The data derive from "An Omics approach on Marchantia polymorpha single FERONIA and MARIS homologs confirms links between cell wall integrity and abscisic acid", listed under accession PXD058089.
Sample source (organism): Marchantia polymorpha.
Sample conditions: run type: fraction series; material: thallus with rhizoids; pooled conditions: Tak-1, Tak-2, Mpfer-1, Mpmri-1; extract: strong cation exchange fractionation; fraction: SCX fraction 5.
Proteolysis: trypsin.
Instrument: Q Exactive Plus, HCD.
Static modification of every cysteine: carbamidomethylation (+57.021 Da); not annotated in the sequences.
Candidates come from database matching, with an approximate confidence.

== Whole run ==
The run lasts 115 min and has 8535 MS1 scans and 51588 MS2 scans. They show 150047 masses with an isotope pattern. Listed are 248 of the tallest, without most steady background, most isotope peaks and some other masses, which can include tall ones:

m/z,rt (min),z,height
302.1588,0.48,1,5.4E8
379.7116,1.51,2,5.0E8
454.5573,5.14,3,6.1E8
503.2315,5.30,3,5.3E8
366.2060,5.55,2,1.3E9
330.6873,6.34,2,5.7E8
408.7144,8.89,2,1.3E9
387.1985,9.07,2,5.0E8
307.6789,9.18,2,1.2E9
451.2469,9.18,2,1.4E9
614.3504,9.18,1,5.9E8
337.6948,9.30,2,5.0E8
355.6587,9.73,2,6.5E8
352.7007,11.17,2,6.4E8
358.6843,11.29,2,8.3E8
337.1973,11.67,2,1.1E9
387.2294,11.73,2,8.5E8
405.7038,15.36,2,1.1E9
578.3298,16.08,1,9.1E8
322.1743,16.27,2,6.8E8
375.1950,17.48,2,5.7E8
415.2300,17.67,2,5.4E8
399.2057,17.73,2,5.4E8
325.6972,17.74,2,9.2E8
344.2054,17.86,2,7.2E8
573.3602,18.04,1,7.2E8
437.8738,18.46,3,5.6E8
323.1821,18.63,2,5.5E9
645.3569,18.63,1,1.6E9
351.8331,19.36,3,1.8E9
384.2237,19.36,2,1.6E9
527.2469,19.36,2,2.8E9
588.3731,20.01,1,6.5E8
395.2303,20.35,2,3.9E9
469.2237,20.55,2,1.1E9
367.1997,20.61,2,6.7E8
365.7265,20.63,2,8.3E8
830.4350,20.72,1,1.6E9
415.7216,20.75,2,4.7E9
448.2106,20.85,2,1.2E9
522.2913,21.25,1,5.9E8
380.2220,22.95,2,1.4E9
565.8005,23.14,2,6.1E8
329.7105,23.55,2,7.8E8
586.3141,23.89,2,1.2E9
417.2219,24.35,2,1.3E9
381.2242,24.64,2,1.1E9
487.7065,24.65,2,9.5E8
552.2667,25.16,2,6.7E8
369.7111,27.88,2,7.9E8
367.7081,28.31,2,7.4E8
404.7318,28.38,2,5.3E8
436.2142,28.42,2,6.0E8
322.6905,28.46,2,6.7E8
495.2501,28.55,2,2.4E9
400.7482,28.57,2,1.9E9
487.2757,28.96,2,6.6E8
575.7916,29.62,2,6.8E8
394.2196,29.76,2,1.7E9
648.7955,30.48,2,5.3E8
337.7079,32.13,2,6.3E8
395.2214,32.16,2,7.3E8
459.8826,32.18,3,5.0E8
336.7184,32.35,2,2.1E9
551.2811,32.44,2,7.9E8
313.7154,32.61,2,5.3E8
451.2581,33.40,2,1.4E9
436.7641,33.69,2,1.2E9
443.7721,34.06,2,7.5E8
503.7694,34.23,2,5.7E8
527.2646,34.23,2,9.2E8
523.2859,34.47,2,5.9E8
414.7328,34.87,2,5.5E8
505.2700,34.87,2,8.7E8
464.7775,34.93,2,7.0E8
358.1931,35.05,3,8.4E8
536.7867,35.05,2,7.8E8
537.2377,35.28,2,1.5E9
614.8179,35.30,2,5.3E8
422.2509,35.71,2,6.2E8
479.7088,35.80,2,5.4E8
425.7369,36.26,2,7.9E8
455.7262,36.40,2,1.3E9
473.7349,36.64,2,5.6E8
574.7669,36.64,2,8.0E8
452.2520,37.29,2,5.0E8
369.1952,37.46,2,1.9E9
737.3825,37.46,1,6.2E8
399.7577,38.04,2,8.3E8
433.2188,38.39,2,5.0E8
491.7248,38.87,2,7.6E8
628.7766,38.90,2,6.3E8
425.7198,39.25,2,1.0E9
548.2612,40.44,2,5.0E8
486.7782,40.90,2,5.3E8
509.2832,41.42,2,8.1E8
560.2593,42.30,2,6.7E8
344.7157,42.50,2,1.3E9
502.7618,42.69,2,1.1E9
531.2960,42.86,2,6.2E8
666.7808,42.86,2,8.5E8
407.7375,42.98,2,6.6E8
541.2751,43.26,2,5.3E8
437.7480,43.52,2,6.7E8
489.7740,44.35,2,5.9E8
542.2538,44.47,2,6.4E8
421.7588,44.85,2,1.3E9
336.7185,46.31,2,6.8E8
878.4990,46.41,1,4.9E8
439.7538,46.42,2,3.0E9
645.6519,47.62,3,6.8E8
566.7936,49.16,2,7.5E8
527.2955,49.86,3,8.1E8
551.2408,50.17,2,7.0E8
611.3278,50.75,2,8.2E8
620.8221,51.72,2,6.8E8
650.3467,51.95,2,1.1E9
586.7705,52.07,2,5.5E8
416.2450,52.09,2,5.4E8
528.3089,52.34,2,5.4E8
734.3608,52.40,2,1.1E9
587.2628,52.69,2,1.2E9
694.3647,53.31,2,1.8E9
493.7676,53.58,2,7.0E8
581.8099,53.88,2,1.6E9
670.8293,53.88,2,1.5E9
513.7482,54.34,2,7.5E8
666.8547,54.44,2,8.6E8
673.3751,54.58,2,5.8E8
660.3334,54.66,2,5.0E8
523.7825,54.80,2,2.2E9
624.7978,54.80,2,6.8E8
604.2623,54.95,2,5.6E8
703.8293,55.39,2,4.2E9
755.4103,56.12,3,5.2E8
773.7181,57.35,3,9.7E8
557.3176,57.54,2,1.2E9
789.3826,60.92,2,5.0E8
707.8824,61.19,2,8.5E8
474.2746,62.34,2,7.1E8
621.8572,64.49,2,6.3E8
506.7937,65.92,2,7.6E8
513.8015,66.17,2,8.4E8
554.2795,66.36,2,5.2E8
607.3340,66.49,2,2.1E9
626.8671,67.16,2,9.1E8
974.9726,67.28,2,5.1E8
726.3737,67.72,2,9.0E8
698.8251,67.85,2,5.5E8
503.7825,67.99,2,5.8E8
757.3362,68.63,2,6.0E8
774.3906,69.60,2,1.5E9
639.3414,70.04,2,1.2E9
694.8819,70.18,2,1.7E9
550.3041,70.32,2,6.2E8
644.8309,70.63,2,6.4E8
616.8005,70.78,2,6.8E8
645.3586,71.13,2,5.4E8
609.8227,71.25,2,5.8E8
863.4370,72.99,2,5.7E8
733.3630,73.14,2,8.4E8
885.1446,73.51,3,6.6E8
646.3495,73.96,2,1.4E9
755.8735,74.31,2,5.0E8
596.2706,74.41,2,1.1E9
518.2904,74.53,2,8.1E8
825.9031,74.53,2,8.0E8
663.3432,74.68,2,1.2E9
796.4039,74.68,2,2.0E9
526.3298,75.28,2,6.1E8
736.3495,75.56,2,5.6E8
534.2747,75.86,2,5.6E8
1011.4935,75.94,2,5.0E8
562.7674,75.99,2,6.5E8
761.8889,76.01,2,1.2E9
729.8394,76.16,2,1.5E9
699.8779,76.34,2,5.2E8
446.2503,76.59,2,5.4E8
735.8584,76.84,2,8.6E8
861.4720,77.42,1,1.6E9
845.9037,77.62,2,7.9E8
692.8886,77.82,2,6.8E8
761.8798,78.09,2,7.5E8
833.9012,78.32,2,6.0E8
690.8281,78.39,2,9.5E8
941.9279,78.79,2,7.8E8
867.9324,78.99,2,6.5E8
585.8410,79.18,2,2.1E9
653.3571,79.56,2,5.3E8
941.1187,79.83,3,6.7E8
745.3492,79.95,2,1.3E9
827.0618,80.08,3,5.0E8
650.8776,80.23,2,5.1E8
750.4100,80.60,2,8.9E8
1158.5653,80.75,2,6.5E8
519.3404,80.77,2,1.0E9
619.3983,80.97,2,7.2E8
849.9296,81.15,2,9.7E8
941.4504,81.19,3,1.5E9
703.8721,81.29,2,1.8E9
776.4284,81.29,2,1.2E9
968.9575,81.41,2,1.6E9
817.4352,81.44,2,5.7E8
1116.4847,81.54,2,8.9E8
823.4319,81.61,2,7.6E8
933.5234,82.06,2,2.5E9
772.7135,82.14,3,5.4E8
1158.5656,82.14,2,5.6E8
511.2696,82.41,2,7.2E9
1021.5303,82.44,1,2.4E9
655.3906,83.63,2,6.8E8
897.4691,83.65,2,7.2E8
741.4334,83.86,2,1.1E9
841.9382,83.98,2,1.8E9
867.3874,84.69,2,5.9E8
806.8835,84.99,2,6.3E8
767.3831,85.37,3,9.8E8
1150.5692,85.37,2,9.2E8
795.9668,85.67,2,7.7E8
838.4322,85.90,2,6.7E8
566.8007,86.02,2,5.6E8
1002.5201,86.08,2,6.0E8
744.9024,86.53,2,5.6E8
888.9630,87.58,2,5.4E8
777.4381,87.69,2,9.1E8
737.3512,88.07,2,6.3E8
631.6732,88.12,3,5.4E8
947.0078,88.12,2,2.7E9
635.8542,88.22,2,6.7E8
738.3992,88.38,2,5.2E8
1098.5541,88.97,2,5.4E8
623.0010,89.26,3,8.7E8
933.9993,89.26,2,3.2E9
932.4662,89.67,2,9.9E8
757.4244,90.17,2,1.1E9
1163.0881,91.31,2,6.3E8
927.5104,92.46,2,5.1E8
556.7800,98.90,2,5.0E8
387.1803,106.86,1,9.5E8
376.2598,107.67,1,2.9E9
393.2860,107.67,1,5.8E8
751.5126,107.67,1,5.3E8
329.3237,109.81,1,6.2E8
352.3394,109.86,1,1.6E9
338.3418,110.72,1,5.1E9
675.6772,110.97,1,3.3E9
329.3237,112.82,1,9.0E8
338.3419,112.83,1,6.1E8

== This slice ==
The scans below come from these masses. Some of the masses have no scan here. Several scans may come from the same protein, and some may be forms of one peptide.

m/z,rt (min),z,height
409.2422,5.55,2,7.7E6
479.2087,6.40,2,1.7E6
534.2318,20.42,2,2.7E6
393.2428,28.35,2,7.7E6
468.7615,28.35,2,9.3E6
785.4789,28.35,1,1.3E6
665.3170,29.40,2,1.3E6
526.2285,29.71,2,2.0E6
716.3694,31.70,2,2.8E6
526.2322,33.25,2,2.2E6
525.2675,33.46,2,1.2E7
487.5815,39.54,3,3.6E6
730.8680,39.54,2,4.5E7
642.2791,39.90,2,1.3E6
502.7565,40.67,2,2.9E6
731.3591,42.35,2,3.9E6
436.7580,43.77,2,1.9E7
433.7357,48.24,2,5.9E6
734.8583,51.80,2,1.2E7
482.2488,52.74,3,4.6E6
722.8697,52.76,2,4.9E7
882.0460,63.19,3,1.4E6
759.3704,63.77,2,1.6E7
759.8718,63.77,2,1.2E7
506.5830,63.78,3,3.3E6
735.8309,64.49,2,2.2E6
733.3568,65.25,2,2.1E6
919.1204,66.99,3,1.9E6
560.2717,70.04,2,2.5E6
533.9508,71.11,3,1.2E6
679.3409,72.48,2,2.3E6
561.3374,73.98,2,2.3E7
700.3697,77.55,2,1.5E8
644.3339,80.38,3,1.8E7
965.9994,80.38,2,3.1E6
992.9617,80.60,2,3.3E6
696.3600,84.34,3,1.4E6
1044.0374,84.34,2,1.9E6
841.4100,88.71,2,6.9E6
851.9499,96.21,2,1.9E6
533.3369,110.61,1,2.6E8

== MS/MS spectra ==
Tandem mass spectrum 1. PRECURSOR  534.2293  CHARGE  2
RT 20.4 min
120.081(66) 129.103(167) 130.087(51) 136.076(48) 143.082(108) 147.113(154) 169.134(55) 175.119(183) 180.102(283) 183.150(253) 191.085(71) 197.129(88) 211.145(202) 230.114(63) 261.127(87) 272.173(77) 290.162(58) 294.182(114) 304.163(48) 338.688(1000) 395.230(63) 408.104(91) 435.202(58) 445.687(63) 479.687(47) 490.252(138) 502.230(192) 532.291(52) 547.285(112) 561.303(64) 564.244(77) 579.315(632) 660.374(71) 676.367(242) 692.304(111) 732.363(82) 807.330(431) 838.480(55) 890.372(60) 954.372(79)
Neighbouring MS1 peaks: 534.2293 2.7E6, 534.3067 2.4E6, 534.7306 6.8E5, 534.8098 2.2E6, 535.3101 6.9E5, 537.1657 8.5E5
Peak identities: y1 = 175.119, b2-64 = 197.129, b2 = 261.127, y2 = 304.163, y3 = 435.202, prec-64^2 = 502.230, y4 = 564.244, y5 = 692.304, y6 = 807.330, y7-64 = 890.372, y7 = 954.372
Peptide call: LM(+15.99)DQEMER - 0.99

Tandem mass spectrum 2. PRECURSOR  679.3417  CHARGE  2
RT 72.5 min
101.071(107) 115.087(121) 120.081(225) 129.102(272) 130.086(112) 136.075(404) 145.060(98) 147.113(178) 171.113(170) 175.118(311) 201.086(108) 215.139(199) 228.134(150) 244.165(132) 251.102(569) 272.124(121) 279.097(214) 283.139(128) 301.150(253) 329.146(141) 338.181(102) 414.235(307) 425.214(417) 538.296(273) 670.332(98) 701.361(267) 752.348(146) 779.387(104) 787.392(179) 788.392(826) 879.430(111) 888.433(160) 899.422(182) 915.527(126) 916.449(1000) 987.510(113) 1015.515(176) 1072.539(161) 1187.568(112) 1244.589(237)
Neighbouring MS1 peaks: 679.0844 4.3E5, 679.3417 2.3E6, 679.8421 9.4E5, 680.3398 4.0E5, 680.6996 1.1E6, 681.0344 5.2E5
Peak identities: imm(Q) = 101.071, imm(Y) = 136.075, b2 = 171.113, y1 = 175.118, int. VQ = 228.134, int. SY = 251.102, int. N(+0.98)GV = 272.124, int. GN(+0.98)GV = 329.146, y2 = 338.181, y3 = 425.214, y4 = 538.296, prec-18^2 = 670.332, y5 = 701.361, y6 = 788.392, y7-17 = 899.422, y7 = 916.449, y8 = 1015.515, y9 = 1072.539, y10 = 1187.568, y11 = 1244.589
Peptide call: LGN(+0.98)GVQSYISYR - 0.99

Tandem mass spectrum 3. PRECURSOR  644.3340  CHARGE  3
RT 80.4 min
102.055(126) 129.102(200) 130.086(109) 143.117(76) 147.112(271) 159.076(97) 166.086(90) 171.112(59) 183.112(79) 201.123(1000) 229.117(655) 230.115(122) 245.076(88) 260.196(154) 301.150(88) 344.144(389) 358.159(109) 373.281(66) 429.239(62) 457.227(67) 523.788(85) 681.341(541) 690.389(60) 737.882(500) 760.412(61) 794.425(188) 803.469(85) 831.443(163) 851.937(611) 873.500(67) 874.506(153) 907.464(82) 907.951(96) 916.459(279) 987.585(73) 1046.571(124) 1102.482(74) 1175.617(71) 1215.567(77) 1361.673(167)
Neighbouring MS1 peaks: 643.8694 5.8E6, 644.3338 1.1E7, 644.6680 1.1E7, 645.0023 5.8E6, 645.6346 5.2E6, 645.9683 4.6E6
Peak identities: imm(E) = 102.055, y1-18 = 129.102, y1-17 = 130.086, int. LG-28 = 143.117, y1 = 147.112, int. LG = 171.112, a2 = 201.123, b2 = 229.117, int. ED = 245.076, y2 = 260.196, b3 = 344.144, int. EDL = 358.159, y3 = 373.281, b4 = 457.227, y9^2 = 523.788, y12^2 = 681.341, y13^2 = 737.882, y6 = 760.412, y14^2 = 794.425, y7 = 831.443, y15^2 = 851.937, y16-17^2 = 907.951, y16^2 = 916.459, y9 = 1046.571, y10 = 1175.617, y12 = 1361.673
Peptide call: VEDLLGEESKAEEELIK - 0.99

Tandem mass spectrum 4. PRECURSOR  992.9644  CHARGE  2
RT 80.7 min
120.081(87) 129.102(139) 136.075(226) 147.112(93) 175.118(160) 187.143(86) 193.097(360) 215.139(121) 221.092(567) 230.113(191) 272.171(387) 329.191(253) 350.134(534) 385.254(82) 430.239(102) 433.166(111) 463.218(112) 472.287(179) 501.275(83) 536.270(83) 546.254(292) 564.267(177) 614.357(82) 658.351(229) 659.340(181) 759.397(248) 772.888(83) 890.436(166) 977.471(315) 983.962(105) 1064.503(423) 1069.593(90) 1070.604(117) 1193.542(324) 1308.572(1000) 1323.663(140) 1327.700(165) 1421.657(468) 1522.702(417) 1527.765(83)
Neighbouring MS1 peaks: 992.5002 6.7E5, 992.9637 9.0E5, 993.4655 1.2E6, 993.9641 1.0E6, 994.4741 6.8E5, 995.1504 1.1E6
Peak identities: imm(Y) = 136.075, y1 = 175.118, int. LT-28 = 187.143, a2 = 193.097, int. LT = 215.139, b2 = 221.092, y2 = 272.171, b3 = 350.134, y3 = 385.254, b4 = 463.218, y4 = 472.287, a5 = 536.270, b5-18 = 546.254, b5 = 564.267, y6 = 658.351, b6-18 = 659.340, y7 = 759.397, y8 = 890.436, y9 = 977.471, prec-18^2 = 983.962, y10 = 1064.503, y11 = 1193.542, y12 = 1308.572, y13 = 1421.657, y14 = 1522.702
Peptide call: GYELTIDESSMTGESLPR - 0.99

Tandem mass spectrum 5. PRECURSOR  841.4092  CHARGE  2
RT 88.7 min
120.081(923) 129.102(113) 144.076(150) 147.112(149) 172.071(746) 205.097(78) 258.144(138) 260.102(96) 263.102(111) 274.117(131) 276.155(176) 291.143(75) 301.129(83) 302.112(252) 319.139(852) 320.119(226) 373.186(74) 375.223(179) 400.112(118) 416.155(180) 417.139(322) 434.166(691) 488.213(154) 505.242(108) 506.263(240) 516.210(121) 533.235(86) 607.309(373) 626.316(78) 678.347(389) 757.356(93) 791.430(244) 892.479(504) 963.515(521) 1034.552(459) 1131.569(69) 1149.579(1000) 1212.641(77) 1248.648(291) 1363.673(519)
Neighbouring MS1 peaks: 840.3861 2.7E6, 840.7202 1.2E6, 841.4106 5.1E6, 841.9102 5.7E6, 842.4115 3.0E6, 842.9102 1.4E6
Peak identities: imm(F) = 120.081, y1-18 = 129.102, a2 = 144.076, y1 = 147.112, b2 = 172.071, int. GF = 205.097, y2-18 = 258.144, int. FD = 263.102, y2 = 276.155, a3 = 291.143, b3-18 = 301.129, b3-17 = 302.112, b3 = 319.139, y3 = 375.223, b4-18 = 416.155, b4-17 = 417.139, b4 = 434.166, a5 = 505.242, y4 = 506.263, b5-17 = 516.210, b5 = 533.235, y5 = 607.309, y6 = 678.347, y7 = 791.430, y8 = 892.479, y9 = 963.515, y10 = 1034.552, y11-18 = 1131.569, y11 = 1149.579, y12 = 1248.648, y13 = 1363.673
Peptide call: NGFDVDAATLATMVEK - 0.99

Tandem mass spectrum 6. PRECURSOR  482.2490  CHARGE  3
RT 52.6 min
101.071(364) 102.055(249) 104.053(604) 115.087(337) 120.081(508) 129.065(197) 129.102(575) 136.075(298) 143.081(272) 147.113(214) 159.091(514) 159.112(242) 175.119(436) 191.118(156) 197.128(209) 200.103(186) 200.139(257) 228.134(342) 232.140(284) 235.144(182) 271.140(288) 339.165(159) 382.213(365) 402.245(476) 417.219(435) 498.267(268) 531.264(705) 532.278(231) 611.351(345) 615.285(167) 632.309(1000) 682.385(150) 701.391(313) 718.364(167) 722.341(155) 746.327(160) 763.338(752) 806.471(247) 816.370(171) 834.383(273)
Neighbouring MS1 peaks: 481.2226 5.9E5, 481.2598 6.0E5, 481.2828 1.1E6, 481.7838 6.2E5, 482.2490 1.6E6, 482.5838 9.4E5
Peak identities: imm(Q) = 101.071, imm(M) = 104.053, a2 = 115.087, b2 = 143.081, y1 = 175.119, int. AQ = 200.103, int. LN-28 = 200.139, int. LN = 228.134, b3 = 271.140, y4 = 417.219, b5 = 498.267, y5 = 531.264, b6 = 611.351, y6-17 = 615.285, y6 = 632.309, b7 = 682.385, y7-17 = 746.327, y8-18 = 816.370, y8 = 834.383
Peptide call: AAQLNIAMTNGNAR - 0.99

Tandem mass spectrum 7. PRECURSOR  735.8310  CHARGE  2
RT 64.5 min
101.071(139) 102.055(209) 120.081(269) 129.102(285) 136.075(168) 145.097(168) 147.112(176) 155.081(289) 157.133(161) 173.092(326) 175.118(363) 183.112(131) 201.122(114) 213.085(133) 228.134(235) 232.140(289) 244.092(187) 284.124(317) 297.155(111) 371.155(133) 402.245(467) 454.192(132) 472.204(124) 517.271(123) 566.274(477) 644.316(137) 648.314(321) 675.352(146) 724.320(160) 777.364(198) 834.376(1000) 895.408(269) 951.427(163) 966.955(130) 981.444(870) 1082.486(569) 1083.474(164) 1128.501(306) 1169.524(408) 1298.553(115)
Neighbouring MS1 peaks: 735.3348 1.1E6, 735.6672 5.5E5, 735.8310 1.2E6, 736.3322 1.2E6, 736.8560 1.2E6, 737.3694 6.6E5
Peak identities: imm(E) = 102.055, imm(Y) = 136.075, y1 = 175.118, b3 = 244.092, y6 = 724.320, y10 = 1128.501
Peptide call: GDAVSSMVYEADAR - 0.35; or something else - 0.65

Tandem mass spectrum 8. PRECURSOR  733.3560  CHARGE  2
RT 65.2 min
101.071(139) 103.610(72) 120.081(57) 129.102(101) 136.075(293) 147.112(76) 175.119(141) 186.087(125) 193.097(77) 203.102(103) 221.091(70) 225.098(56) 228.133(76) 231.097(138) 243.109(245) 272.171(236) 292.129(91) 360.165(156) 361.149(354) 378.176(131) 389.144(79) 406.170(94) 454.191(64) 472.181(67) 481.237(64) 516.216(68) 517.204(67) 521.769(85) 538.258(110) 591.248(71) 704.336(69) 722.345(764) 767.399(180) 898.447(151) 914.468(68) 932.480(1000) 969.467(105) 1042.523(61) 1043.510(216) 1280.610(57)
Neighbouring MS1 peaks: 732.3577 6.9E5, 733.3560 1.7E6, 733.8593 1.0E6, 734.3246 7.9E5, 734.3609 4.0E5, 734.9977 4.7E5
Peak identities: imm(Q) = 101.071, imm(Y) = 136.075, b2 = 186.087, int. GY-28 = 193.097, int. GY = 221.091, b3-18 = 225.098, b3 = 243.109, int. YQ = 292.129, a4 = 378.176, b4-17 = 389.144, b4 = 406.170, int. PSGPD = 454.191, y4 = 481.237, b5-18 = 516.216, b5-17 = 517.204, y10-18^2 = 521.769, y5 = 538.258, int. PSGPDH = 591.248, y7-18 = 704.336, y7 = 722.345, y9-18 = 914.468, y9 = 932.480, y10-18 = 1042.523, y10-17 = 1043.510, y12 = 1280.610
Peptide call: ANGYQPLPSGPDHI - 0.99

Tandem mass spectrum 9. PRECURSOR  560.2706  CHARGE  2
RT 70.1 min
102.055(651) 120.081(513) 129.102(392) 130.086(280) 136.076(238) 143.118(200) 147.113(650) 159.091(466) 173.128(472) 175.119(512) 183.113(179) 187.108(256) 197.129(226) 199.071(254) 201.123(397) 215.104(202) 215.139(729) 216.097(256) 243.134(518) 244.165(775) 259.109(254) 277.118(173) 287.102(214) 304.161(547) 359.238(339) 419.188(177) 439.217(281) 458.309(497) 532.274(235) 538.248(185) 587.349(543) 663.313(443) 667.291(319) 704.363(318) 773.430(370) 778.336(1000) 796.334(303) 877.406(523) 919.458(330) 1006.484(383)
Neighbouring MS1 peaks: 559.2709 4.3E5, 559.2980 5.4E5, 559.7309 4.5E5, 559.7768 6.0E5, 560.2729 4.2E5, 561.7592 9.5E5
Peak identities: a1 = 102.055, y1 = 175.119, a2 = 215.139, b2 = 243.134, y2 = 304.161, y3 = 419.188, b4-18 = 439.217, y4 = 532.274, y5 = 663.313, y6 = 778.336, y7 = 877.406
Peptide call: ELVDMIDER - 0.99

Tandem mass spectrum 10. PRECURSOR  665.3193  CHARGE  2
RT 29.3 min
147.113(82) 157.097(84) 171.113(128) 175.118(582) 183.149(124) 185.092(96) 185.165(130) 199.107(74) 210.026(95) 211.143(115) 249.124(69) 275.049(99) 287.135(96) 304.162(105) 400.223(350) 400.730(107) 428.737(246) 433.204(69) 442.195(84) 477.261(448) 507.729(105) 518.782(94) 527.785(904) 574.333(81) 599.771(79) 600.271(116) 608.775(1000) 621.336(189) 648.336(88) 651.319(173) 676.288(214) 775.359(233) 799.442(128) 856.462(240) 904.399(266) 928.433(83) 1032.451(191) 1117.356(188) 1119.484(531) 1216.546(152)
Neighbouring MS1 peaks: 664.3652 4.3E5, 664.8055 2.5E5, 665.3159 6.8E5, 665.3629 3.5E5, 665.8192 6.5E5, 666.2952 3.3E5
Peak identities: int. PS-28 = 157.097, y1 = 175.118, a2 = 183.149, int. PS = 185.092, b2 = 211.143, y2-17 = 287.135, y2 = 304.162, y3 = 433.204, int. PSQE = 442.195, y8-18^2 = 507.729, y10-18^2 = 599.771, y10-17^2 = 600.271, y10^2 = 608.775, y5 = 676.288, y6 = 775.359, y7 = 904.399, y8 = 1032.451, y9 = 1119.484, y10 = 1216.546
Peptide call: IPSQEVNEEER - 0.99

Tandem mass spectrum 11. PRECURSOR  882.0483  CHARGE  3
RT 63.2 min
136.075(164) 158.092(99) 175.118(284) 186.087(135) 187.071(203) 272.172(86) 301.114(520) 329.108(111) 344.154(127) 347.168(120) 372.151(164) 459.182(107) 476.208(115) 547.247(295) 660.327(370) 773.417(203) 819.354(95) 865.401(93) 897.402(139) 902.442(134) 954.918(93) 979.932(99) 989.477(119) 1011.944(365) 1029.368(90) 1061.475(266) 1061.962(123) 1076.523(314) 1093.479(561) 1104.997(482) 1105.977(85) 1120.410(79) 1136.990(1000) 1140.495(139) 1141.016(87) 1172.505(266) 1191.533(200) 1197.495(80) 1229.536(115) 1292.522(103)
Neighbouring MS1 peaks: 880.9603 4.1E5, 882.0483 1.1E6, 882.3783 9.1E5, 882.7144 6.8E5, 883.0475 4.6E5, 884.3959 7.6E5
Peak identities: imm(Y) = 136.075, y1-17 = 158.092, y1 = 175.118, int. NA = 186.087, b2 = 187.071, b3 = 301.114, a4 = 344.154, y3 = 347.168, b4 = 372.151, b5 = 459.182, y4 = 476.208, y5 = 547.247, y6 = 660.327, y7 = 773.417, y15^2 = 819.354, y16^2 = 897.402, y8 = 902.442, y17^2 = 954.918, y9 = 989.477, y18^2 = 1011.944, y19-64^2 = 1061.475, y10 = 1076.523, y19^2 = 1093.479, y20-64^2 = 1104.997, y20^2 = 1136.990, b21-18^2 = 1140.495, y21^2 = 1172.505, y11 = 1191.533, y22^2 = 1229.536
Peptide call: ADNASYNDRPMAM(+15.99)DSSEIIAEGDR - 0.50; or ADNASYNDRPM(+15.99)AMDSSEIIAEGDR - 0.50
Same sequence; the site is what is uncertain.

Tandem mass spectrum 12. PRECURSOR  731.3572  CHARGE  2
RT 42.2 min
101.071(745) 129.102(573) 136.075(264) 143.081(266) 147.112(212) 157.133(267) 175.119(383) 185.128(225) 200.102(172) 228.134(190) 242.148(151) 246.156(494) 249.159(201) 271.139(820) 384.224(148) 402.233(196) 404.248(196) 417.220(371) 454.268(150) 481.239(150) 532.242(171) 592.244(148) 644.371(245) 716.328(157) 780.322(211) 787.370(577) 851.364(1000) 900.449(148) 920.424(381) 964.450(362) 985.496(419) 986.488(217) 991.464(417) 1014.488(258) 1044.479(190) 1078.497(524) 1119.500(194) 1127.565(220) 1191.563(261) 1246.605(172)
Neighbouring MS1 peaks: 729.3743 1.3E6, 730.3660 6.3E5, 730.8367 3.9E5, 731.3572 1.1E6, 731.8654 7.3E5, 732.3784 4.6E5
Relative to scan 6, this peptide measures about 16.97 Da heavier. The peaks in common include that scan's b2, b3, y1 and y4. Shifted by that mass: that scan's y8 to 851.364.
Peak identities: imm(Q) = 101.071, b2 = 143.081, int. IA-28 = 157.133, y1 = 175.119, int. IA = 185.128, int. AQ = 200.102, int. LN = 228.134, int. QL = 242.148, y2 = 246.156, b3 = 271.139, b4 = 384.224, y4 = 417.220, b5-17 = 481.239, y5 = 532.242, y7-64 = 716.328, y7 = 780.322, y8-64 = 787.370, y8 = 851.364, y9-64 = 900.449, y9 = 964.450, y10-64 = 1014.488, y10 = 1078.497
Peptide call: AAQLNIAM(+15.99)TN(+0.98)GNAR - 0.95

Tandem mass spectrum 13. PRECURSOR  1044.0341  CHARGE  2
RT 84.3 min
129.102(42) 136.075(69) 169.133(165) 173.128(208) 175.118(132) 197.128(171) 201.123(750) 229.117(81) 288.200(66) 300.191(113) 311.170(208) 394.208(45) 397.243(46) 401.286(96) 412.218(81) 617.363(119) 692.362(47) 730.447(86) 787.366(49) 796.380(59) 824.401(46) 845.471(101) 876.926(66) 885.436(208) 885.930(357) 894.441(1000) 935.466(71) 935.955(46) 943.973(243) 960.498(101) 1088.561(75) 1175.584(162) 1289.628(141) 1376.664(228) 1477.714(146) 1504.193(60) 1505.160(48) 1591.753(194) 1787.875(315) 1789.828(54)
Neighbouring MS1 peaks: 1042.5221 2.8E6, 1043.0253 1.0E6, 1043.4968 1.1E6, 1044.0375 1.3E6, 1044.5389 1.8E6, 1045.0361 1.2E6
Peak identities: int. VP-28 = 169.133, a2 = 173.128, y1 = 175.118, int. VP = 197.128, b2 = 201.123, int. DL = 229.117, y2 = 288.200, b3 = 300.191, int. PVN = 311.170, b4 = 397.243, y3 = 401.286, int. PVNT = 412.218, y5 = 617.363, y6 = 730.447, y14^2 = 796.380, y7 = 845.471, y16-18^2 = 885.436, y16-17^2 = 885.930, y16^2 = 894.441, y17-17^2 = 935.466, y17^2 = 943.973, y8 = 960.498, y9 = 1088.561, y10 = 1175.584, y11 = 1289.628, y12 = 1376.664, y13 = 1477.714, y14 = 1591.753, y16 = 1787.875
Peptide call: TVVPVNTSNSQDDLSELLR - 0.99

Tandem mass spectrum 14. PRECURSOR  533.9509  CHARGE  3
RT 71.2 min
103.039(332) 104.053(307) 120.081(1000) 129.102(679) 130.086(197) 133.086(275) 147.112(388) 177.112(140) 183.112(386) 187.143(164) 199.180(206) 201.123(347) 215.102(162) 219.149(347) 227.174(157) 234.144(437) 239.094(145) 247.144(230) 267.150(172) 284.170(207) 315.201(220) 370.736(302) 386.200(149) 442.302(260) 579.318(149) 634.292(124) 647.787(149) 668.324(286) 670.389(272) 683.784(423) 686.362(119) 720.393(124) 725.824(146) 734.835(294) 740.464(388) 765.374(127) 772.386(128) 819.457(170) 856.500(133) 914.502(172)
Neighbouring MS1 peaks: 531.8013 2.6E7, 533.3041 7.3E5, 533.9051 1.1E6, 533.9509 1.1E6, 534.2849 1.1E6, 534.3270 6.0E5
Peak identities: imm(F) = 120.081, y1-18 = 129.102, y1-17 = 130.086, y1 = 147.112, a2 = 201.123, y4 = 442.302, y10^2 = 579.318, b6-18 = 668.324, y6 = 670.389, y12^2 = 686.362, b7-18 = 765.374, y8 = 914.502
Peptide call: EVDVKDPFNNPVVK - 0.90

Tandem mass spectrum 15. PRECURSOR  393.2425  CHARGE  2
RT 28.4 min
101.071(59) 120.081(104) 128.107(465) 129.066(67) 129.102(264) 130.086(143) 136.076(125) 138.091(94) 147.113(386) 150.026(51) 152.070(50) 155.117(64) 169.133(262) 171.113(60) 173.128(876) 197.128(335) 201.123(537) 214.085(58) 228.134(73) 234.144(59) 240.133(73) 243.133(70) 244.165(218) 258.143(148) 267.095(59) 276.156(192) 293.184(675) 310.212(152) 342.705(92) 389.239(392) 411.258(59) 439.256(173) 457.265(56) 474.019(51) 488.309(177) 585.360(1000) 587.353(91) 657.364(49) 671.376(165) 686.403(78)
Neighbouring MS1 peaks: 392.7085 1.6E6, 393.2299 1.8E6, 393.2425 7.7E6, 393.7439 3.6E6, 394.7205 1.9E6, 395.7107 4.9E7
Peak identities: y1-18 = 129.102, y1-17 = 130.086, y1 = 147.113, int. PV-28 = 169.133, a2 = 173.128, int. PV = 197.128, b2 = 201.123, int. LE = 243.133, y2-18 = 258.143, y2 = 276.156, y5^2 = 293.184, int. PVL = 310.212, y3 = 389.239, int. TPVL = 411.258, int. PVLE = 439.256, y4 = 488.309, y5 = 585.360, y6 = 686.403
Peptide call: VTPVLEK - 0.99

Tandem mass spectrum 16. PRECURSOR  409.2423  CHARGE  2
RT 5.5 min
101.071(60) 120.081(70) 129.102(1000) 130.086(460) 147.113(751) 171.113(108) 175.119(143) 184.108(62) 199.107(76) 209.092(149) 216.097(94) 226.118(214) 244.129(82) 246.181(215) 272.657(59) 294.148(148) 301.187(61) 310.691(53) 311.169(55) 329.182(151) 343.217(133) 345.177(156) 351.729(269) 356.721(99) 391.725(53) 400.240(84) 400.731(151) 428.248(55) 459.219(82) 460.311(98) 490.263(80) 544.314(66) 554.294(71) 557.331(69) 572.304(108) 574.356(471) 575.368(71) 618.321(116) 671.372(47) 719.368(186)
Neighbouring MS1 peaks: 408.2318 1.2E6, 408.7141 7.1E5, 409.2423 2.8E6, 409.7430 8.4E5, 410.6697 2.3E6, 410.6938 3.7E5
Peak identities: y1-18 = 129.102, y1-17 = 130.086, y1 = 147.113, int. NT = 216.097, b2-18 = 226.118, b2 = 244.129, y2 = 246.181, int. NTL-18 = 311.169, int. NTL = 329.182, y6-17^2 = 343.217, y6^2 = 351.729, prec-18^2 = 400.240, prec-17^2 = 400.731, int. NTLV = 428.248, b4 = 459.219, y4 = 460.311, b5-18 = 554.294, y5-17 = 557.331, b5 = 572.304, y5 = 574.356, b6 = 671.372
Peptide call: DKNTLVK - 0.99

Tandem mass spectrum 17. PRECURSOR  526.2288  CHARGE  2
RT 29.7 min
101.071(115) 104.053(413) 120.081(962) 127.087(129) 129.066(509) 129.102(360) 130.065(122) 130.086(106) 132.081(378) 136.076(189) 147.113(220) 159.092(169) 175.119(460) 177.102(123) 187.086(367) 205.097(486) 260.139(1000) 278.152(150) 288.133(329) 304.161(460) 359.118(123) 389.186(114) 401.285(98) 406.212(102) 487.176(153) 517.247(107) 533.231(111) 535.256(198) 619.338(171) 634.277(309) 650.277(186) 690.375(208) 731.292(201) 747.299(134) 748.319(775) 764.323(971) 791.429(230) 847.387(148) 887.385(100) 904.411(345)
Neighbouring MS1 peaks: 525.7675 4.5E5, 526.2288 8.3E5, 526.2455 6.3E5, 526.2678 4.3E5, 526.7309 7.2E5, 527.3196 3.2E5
Peak identities: imm(Q) = 101.071, imm(M) = 104.053, y1-18 = 129.102, y1-17 = 130.086, y1 = 147.113, imm(W) = 159.092, a2 = 260.139, y2 = 278.152, b2 = 288.133, int. NDE = 359.118, y3-17 = 389.186, y3 = 406.212, int. NDEQ = 487.176, y4-18 = 517.247, y4 = 535.256, y5 = 650.277, y6-17 = 747.299, y6 = 764.323
Peptide call: TWNDEQMK - 0.99
Probable second peptide in the scan: FGVNTNDER [z=2] - y1 = 175.119, b2 = 205.097, y2 = 304.161, y4 = 533.231, y5 = 634.277, y6 = 748.319, y7 = 847.387, y8 = 904.411

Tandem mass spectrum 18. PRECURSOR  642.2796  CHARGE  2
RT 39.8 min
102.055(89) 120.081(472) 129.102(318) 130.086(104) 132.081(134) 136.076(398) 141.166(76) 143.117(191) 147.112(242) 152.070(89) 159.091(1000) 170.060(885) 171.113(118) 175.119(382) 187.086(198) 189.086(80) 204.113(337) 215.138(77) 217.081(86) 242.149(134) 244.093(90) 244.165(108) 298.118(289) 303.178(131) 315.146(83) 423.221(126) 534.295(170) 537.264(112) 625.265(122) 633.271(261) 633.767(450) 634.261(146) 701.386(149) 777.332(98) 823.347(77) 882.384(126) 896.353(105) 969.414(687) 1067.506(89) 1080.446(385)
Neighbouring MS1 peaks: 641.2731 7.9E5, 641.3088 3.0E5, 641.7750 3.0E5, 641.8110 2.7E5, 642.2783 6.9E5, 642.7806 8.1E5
Peak identities: imm(E) = 102.055, imm(F) = 120.081, y1-18 = 129.102, y1-17 = 130.086, y1 = 147.112, imm(W) = 159.091, int. SE-28 = 189.086, int. SE = 217.081, int. EN = 244.093, b2-17 = 298.118, b2 = 315.146, y3 = 423.221, y4 = 537.264, prec-18^2 = 633.271, prec-17^2 = 633.767, y6-18 = 777.332, y7 = 882.384, y8 = 969.414, y9-17 = 1080.446
Peptide call: WQSSEENFEK - 0.99

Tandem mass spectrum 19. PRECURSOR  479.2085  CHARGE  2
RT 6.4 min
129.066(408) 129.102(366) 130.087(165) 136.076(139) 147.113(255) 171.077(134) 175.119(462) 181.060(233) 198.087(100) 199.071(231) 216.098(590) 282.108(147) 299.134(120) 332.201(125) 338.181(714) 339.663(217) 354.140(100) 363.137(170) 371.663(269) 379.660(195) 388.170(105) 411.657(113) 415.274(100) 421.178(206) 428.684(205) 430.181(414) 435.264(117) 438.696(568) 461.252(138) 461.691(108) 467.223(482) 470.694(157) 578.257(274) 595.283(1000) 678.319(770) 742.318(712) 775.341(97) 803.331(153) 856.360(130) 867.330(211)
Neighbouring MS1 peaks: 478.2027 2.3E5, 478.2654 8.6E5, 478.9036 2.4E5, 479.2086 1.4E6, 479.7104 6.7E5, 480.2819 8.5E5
Peak identities: imm(Y) = 136.076, y1 = 175.119, b2-18 = 198.087, b2-17 = 199.071, b2 = 216.098, b3-64 = 299.134, y2 = 338.181, y5-64^2 = 339.663, b3 = 363.137, y5^2 = 371.663, y6^2 = 428.684, y3 = 467.223, prec-17^2 = 470.694, y4-17 = 578.257, y4 = 595.283, y5-64 = 678.319, y5 = 742.318, y6 = 856.360
Peptide call: TNM(+15.99)QEYR - 0.99

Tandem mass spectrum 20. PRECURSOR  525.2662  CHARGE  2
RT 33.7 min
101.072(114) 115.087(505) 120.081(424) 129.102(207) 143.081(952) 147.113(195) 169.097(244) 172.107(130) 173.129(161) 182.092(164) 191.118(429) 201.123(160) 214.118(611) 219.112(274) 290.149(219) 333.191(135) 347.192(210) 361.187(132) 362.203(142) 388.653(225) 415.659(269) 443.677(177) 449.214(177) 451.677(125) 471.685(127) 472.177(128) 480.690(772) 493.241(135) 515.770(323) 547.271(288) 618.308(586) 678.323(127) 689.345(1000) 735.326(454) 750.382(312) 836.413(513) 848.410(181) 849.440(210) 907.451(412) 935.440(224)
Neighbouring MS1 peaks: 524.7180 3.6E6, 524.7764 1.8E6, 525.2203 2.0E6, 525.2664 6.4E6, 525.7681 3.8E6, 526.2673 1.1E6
Peak identities: a2 = 115.087, imm(F) = 120.081, y1-18 = 129.102, b2 = 143.081, y1 = 147.113, int. AF-28 = 191.118, b3 = 214.118, int. AF = 219.112, int. AAF = 290.149, a4 = 333.191, y3 = 347.192, b4 = 361.187, y5 = 547.271, y6 = 618.308, y7 = 689.345, y8 = 836.413, y9 = 907.451
Peptide call: AAAFAAAEAEK - 0.99

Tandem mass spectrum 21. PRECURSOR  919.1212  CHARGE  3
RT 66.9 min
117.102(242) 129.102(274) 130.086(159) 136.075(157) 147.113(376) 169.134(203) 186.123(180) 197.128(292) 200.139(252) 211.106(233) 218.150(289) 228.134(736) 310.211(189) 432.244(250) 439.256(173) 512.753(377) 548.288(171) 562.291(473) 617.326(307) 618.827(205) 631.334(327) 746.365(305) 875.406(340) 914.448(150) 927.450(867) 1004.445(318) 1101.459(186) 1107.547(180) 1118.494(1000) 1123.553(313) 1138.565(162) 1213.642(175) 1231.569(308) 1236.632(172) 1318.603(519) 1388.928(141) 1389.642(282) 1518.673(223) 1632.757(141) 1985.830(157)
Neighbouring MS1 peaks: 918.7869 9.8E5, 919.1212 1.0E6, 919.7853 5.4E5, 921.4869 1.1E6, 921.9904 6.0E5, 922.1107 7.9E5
Peak identities: y1-18 = 129.102, y1-17 = 130.086, y1 = 147.113, int. PV-28 = 169.134, int. PV = 197.128, a2 = 200.139, b2-17 = 211.106, y2 = 218.150, b2 = 228.134, int. PVL = 310.211, y4 = 432.244, int. PVLE = 439.256, b9^2 = 512.753, b10^2 = 562.291, b11^2 = 618.827, y6 = 631.334, y7 = 746.365, y8 = 875.406, y17^2 = 914.448, b8 = 927.450, y9 = 1004.445, y10-17 = 1101.459, y10 = 1118.494, b10 = 1123.553, y11 = 1231.569, y12 = 1318.603, y13 = 1389.642, y14 = 1518.673
Peptide call: VQAEKDQQPVLEASLNEEDAQDVAK with an M+1 precursor - 0.99

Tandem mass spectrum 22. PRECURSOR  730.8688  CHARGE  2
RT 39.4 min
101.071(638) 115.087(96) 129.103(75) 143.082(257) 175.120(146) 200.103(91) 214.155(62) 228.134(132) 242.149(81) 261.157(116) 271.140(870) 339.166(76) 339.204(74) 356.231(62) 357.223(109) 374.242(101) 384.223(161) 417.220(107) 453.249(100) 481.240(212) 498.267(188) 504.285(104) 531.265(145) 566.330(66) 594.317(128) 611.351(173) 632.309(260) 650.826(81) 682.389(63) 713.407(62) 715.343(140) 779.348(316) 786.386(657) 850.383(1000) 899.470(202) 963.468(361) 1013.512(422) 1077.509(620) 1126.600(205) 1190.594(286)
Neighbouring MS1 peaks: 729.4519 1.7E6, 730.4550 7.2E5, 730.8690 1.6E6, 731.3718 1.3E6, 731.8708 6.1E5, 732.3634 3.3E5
Compared with scan 12, the neutral mass is about 0.98 Da lighter. Recurring here: scan 12's b2, b3, b4, y1 and y4. Moved by the same mass: that scan's y5 to 531.265, y7 to 779.348, y8 to 850.383, y9 to 963.468, y10 to 1077.509.
Peak identities: imm(Q) = 101.071, a2 = 115.087, b2 = 143.082, y1 = 175.120, int. AQ = 200.103, int. QL-28 = 214.155, int. LN = 228.134, int. QL = 242.149, b3 = 271.140, a4 = 356.231, b4 = 384.223, y4 = 417.220, b5-17 = 481.240, b5 = 498.267, y5 = 531.265, b6 = 611.351, y6 = 632.309, y12-18^2 = 650.826, b7 = 682.389, y7-64 = 715.343, y7 = 779.348, y8-64 = 786.386, y8 = 850.383, y9-64 = 899.470, y9 = 963.468, y10-64 = 1013.512, y10 = 1077.509, y11-64 = 1126.600, y11 = 1190.594
Peptide call: AAQLNIAM(+15.99)TNGNAR - 0.99

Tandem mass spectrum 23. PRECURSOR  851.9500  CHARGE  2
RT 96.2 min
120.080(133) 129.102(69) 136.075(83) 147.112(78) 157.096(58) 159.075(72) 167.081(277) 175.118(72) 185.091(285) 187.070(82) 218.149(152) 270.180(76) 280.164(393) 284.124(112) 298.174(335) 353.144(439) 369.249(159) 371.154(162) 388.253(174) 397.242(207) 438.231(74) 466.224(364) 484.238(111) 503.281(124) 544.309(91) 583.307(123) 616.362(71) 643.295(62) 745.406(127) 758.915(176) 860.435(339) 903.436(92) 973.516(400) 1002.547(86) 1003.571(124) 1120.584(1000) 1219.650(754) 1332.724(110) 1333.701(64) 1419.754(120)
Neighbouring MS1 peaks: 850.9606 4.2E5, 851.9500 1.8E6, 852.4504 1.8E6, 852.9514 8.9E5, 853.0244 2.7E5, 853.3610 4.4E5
Peak identities: imm(F) = 120.080, y1-18 = 129.102, y1 = 147.112, int. PS-28 = 157.096, a2 = 159.075, int. PS-18 = 167.081, int. PS = 185.091, b2 = 187.070, y2 = 218.149, int. PSI-18 = 280.164, b3 = 284.124, int. PSI = 298.174, b4-18 = 353.144, b4 = 371.154, y4 = 388.253, int. PSIV = 397.242, b5-18 = 466.224, b5 = 484.238, y5 = 503.281, int. PSIVF = 544.309, b6 = 583.307, y6 = 616.362, y7 = 745.406, y14^2 = 758.915, y8 = 860.435, y9 = 973.516, y10 = 1120.584, y11 = 1219.650, y12 = 1332.724, y13 = 1419.754
Peptide call: DAPSIVFIDEIDAVAK - 0.99

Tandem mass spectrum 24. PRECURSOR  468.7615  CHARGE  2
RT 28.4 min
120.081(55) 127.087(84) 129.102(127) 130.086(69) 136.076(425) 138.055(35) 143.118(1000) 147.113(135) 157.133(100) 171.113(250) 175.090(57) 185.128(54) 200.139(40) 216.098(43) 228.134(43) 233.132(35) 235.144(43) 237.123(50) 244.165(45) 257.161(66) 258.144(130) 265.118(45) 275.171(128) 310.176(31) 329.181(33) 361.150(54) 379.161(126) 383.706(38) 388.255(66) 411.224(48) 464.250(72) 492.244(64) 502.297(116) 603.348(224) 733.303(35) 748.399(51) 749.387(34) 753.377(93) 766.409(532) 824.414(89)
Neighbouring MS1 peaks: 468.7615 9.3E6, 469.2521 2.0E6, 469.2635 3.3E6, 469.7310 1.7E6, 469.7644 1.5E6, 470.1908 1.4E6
Peak identities: y1-18 = 129.102, y1-17 = 130.086, imm(Y) = 136.076, a2 = 143.118, y1 = 147.113, b2 = 171.113, int. NI-28 = 200.139, int. TN = 216.098, int. NI = 228.134, int. YT-28 = 237.123, y2-18 = 257.161, y2-17 = 258.144, int. YT = 265.118, y2 = 275.171, int. TNI = 329.181, int. YTN-18 = 361.150, int. YTN = 379.161, y6^2 = 383.706, y3 = 388.255, int. YTNI = 492.244, y4 = 502.297, y5 = 603.348, y6-18 = 748.399, y6-17 = 749.387, y6 = 766.409
Peptide call: AVYTNIQK - 0.99

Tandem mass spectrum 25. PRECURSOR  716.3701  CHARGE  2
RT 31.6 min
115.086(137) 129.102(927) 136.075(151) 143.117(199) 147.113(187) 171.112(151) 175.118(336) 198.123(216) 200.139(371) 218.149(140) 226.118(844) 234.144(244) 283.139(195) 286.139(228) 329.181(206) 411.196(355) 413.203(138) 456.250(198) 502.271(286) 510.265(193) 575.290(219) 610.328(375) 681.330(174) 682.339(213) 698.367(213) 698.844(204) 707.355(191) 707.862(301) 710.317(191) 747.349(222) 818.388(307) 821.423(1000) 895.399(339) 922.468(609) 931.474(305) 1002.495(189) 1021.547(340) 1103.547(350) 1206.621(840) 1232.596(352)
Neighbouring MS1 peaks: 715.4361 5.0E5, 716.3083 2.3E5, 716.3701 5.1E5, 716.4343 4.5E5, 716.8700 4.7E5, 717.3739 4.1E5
Peak identities: y1-18 = 129.102, y1 = 147.113, b2 = 200.139, y2 = 218.149, int. DVA = 286.139, b3 = 329.181, b4-17 = 413.203, prec-18^2 = 707.355, prec-17^2 = 707.862, y7 = 747.349, y8 = 818.388, y9 = 931.474, y11 = 1103.547, y12 = 1232.596
Peptide call: AKETALAADEDVAK - 0.99
Probable second peptide in the scan: PQGQVTPNPGPPSR [z=2] - y1 = 175.118, b2 = 226.118, b3 = 283.139, b4 = 411.196, b5 = 510.265, y6 = 610.328, y8 = 821.423, y9 = 922.468, y12 = 1206.621

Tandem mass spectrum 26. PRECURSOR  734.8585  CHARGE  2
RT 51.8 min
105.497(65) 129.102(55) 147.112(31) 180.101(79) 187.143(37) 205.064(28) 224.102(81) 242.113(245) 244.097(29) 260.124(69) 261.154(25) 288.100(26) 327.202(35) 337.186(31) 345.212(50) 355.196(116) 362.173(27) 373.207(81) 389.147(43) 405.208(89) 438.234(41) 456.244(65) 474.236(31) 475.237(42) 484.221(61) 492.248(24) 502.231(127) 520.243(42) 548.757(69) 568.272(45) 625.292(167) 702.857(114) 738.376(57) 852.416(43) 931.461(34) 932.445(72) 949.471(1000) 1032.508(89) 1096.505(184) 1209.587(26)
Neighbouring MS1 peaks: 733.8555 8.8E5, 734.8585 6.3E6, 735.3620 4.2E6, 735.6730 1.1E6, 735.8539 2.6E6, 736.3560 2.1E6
Peak identities: y1-18 = 129.102, y1 = 147.112, b3-18 = 242.113, b3 = 260.124, y2 = 261.154, a4 = 345.212, b4-18 = 355.196, int. TLM(+15.99) = 362.173, b4 = 373.207, y4 = 405.208, b5-64 = 456.244, y9^2 = 475.237, a5 = 492.248, b5-18 = 502.231, b5 = 520.243, y10^2 = 548.757, y5 = 568.272, y6 = 625.292, prec-64^2 = 702.857, y7 = 738.376, y8 = 852.416, y9-18 = 931.461, y9-17 = 932.445, y9 = 949.471, y10-64 = 1032.508, y10 = 1096.505, y11 = 1209.587
Peptide call: GTTLM(+15.99)PNIGYGSNK - 0.99

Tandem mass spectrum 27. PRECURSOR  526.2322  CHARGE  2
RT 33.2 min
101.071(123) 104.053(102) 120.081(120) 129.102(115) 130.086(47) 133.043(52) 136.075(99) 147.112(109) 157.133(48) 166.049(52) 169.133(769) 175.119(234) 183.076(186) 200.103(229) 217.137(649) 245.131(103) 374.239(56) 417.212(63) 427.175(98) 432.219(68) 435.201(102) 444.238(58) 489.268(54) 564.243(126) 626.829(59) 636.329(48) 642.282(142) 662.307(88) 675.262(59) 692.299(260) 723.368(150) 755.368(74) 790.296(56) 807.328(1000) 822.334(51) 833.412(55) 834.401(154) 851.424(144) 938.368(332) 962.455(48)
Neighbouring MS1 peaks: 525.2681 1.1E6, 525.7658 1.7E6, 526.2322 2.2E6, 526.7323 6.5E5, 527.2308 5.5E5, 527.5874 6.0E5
Compared with scan 1, the neutral mass is about 15.99 Da lighter. The peaks in common include scan 1's y1, y3, y4, y5 and y6. Shifted by that mass: that scan's b2 to 245.131, y7 to 938.368.
Peak identities: imm(Q) = 101.071, imm(M) = 104.053, y1 = 175.119, a2 = 217.137, b2 = 245.131, y3 = 435.201, y4 = 564.243, y5 = 692.299, y6-17 = 790.296, y6 = 807.328, y7 = 938.368
Peptide call: LMDQEMER - 0.99

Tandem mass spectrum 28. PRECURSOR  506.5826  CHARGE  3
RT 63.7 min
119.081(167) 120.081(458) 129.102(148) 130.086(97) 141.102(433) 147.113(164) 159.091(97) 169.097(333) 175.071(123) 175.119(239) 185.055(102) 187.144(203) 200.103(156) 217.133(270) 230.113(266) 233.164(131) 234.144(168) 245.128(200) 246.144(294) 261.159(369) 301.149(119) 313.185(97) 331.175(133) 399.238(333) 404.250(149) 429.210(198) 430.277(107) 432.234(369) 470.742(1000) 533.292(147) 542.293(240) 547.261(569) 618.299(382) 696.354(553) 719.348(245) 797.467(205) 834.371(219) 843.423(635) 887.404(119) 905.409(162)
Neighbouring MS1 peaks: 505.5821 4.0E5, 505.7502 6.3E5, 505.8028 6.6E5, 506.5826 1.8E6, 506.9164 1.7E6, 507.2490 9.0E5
Peak identities: imm(W) = 159.091, y1 = 175.119, b2 = 230.113, b3 = 301.149, int. AQL = 313.185, b4 = 429.210, y3 = 432.234, b5 = 542.293, y4 = 547.261, y5 = 618.299, y6 = 719.348, y7 = 834.371, y8-18 = 887.404, y8 = 905.409
Peptide call: TQAQLAADTADAWR - 0.99

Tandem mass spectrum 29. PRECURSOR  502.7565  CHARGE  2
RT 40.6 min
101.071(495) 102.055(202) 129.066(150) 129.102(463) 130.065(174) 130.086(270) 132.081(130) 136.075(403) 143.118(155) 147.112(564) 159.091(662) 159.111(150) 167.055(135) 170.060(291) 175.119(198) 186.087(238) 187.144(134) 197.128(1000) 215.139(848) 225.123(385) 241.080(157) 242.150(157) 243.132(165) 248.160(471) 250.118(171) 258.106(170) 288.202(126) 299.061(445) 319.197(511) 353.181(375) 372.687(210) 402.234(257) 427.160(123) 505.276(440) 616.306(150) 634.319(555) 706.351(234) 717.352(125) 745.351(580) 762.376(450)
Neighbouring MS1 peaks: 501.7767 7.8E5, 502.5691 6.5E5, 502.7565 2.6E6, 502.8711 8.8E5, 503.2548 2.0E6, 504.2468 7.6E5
Peak identities: imm(Q) = 101.071, a1 = 102.055, y1-18 = 129.102, y1-17 = 130.086, y1 = 147.112, imm(W) = 159.091, a2 = 215.139, b2-18 = 225.123, int. LQ = 242.150, b2 = 243.132, y2 = 248.160, int. QE = 258.106, y3 = 319.197, b3-18 = 353.181, y6-18^2 = 372.687, y4 = 505.276, y5-18 = 616.306, y5 = 634.319, y6-17 = 745.351, y6 = 762.376
Peptide call: ELQEWATK - 0.99

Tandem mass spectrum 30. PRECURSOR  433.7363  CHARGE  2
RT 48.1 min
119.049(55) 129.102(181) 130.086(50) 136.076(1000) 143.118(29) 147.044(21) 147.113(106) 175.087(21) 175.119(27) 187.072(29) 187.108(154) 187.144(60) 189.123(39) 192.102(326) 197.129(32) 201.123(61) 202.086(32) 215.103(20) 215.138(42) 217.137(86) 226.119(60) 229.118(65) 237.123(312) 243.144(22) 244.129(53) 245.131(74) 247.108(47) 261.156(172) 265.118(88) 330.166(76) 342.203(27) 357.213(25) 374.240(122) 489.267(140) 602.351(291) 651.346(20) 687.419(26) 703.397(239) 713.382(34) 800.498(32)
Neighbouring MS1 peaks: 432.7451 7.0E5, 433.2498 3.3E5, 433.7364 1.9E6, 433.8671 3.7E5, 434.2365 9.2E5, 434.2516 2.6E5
Peak identities: y1-18 = 129.102, y1-17 = 130.086, imm(Y) = 136.076, y1 = 147.113, int. TL-28 = 187.144, int. TL-18 = 197.129, int. LD-28 = 201.123, int. TL = 215.138, int. LD = 229.118, a2 = 237.123, y2-18 = 243.144, y2-17 = 244.129, b2-18 = 247.108, y2 = 261.156, b2 = 265.118, int. TLD = 330.166, int. LDL = 342.203, y3-17 = 357.213, y3 = 374.240, y4 = 489.267, y5 = 602.351, y6 = 703.397
Peptide call: YTLDLNK - 0.99

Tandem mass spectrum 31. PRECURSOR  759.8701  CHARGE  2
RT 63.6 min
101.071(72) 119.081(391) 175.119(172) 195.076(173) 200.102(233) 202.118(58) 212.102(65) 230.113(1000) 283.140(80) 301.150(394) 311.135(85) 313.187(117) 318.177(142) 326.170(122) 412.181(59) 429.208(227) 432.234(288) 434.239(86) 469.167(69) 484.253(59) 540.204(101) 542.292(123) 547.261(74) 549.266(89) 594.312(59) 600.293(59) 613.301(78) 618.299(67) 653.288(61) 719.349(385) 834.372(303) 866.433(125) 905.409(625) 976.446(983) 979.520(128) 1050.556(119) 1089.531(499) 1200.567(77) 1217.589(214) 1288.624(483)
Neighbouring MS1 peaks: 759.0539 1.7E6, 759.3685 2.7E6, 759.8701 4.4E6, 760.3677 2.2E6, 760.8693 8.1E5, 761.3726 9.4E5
Peak identities: imm(Q) = 101.071, y1 = 175.119, int. QA = 200.102, a2 = 202.118, b2-18 = 212.102, b2 = 230.113, b3-18 = 283.140, b3 = 301.150, int. AQL = 313.187, b4-17 = 412.181, b4 = 429.208, y3 = 432.234, b5 = 542.292, y4 = 547.261, y5-18 = 600.293, y5 = 618.299, y6 = 719.349, y7 = 834.372, y8 = 905.409, y9 = 976.446, y10 = 1089.531, y11-17 = 1200.567, y11 = 1217.589, y12 = 1288.624
Peptide call: TQAQLAADTADAWR with an M+1 precursor - 0.99

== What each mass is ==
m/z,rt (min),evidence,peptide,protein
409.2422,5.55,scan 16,DKNTLVK,Calcium-transporting ATPase (A0AAF6BNC2)
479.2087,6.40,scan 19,TNM(+15.99)QEYR,PX domain-containing protein (A0A176W022)
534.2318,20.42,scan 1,LM(+15.99)DQEMER,PX domain-containing protein (A0A176W022)
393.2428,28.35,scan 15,VTPVLEK,RCK N-terminal domain-containing protein (A0A2R6WVD4)
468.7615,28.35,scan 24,AVYTNIQK,Calcium-transporting ATPase (A0AAF6BNC2)
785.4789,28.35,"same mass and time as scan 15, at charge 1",VTPVLEK,RCK N-terminal domain-containing protein (A0A2R6WVD4)
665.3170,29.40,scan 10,IPSQEVNEEER,RCK N-terminal domain-containing protein (A0A2R6WVD4)
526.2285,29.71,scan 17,TWNDEQMK,Calcium-transporting ATPase (A0AAF6BNC2)
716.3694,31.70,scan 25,AKETALAADEDVAK,RCK N-terminal domain-containing protein (A0A2R6WVD4)
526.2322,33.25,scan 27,LMDQEMER,PX domain-containing protein (A0A176W022)
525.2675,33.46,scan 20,AAAFAAAEAEK,RCK N-terminal domain-containing protein (A0A2R6WVD4)
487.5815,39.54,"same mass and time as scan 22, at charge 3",AAQLNIAM(+15.99)TNGNAR,Ribosomal protein L32e (A0A176WNJ9)
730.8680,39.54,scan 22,AAQLNIAM(+15.99)TNGNAR,Ribosomal protein L32e (A0A176WNJ9)
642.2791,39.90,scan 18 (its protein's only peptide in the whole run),WQSSEENFEK,Uncharacterized protein (A0A176VJ60) (rests on one peptide)
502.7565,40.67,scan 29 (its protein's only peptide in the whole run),ELQEWATK,Uncharacterized protein (A0A176VX21) (rests on one peptide)
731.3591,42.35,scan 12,AAQLNIAM(+15.99)TN(+0.98)GNAR,Ribosomal protein L32e (A0A176WNJ9)
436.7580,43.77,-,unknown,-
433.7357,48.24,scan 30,YTLDLNK,Calcium-transporting ATPase (A0AAF6BNC2)
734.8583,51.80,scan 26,GTTLM(+15.99)PNIGYGSNK,Ribosomal protein L32e (A0A176WNJ9)
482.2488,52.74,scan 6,AAQLNIAMTNGNAR,Ribosomal protein L32e (A0A176WNJ9)
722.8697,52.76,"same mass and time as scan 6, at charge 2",AAQLNIAMTNGNAR,Ribosomal protein L32e (A0A176WNJ9)
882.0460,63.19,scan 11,ADNASYNDRPMAM(+15.99)DSSEIIAEGDR (site uncertain),RCK N-terminal domain-containing protein (A0A2R6WVD4)
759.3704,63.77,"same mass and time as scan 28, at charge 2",TQAQLAADTADAWR,PX domain-containing protein (A0A176W022)
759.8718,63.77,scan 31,TQAQLAADTADAWR with an M+1 precursor,PX domain-containing protein (A0A176W022)
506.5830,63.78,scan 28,TQAQLAADTADAWR,PX domain-containing protein (A0A176W022)
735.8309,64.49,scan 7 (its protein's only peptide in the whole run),GDAVSSMVYEADAR (only a guess),"LOB domain-containing protein (A0A176W3Y2), if the peptide is right (rests on one peptide)"
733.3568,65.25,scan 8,ANGYQPLPSGPDHI,Calcium-transporting ATPase (A0AAF6BNC2)
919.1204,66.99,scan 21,VQAEKDQQPVLEASLNEEDAQDVAK with an M+1 precursor,RCK N-terminal domain-containing protein (A0A2R6WVD4)
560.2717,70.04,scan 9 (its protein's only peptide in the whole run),ELVDMIDER,Bet v I/Major latex protein domain-containing protein (A0A176W412) (rests on one peptide)
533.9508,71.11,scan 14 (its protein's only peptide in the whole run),EVDVKDPFNNPVVK,Iron hydrogenase small subunit domain-containing protein (A0A176W8K2) (rests on one peptide)
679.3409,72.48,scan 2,LGN(+0.98)GVQSYISYR,PX domain-containing protein (A0A176W022)
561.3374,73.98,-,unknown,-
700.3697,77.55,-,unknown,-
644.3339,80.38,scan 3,VEDLLGEESKAEEELIK,RCK N-terminal domain-containing protein (A0A2R6WVD4)
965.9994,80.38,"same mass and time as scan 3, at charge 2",VEDLLGEESKAEEELIK,RCK N-terminal domain-containing protein (A0A2R6WVD4)
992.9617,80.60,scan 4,GYELTIDESSMTGESLPR,Calcium-transporting ATPase (A0AAF6BNC2)
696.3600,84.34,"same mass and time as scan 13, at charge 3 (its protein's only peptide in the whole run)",TVVPVNTSNSQDDLSELLR,Serine aminopeptidase S33 domain-containing protein (A0AAF6BQB5) (rests on one peptide)
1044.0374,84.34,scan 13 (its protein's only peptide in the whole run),TVVPVNTSNSQDDLSELLR,Serine aminopeptidase S33 domain-containing protein (A0AAF6BQB5) (rests on one peptide)
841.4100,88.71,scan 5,NGFDVDAATLATMVEK,Calcium-transporting ATPase (A0AAF6BNC2)
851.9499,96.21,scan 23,DAPSIVFIDEIDAVAK,AAA+ ATPase domain-containing protein (A0A176WPP7)
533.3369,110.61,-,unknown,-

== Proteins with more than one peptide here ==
- Scans 1, 2, 19, 27, 28 and 31: 4 peptides of PX domain-containing protein (AXG93_2145s1210, A0A176W022). These scans cover residues 43-54, 59-65, 379-386 and 405-418 of its 439 residues.
- Scans 3, 10, 11, 15, 20, 21 and 25: 7 peptides of RCK N-terminal domain-containing protein (MARPO_0055s0072, A0A2R6WVD4). These scans cover residues 162-185, 280-296, 322-346, 456-469, 509-519, 569-575 and 703-713 of its 1321 residues.
- Scans 4, 5, 8, 16, 17, 24 and 30: 7 peptides of Calcium-transporting ATPase (Mp_6g04050, A0AAF6BNC2). These scans cover residues 35-41, 87-102, 272-289, 700-707, 723-729, 793-800 and 1020-1033 of its 1033 residues.
- Scans 6, 12, 22 and 26: 2 peptides of Ribosomal protein L32e (AXG93_4875s1540, A0A176WNJ9). These scans cover residues 49-62 and 113-126 of its 133 residues.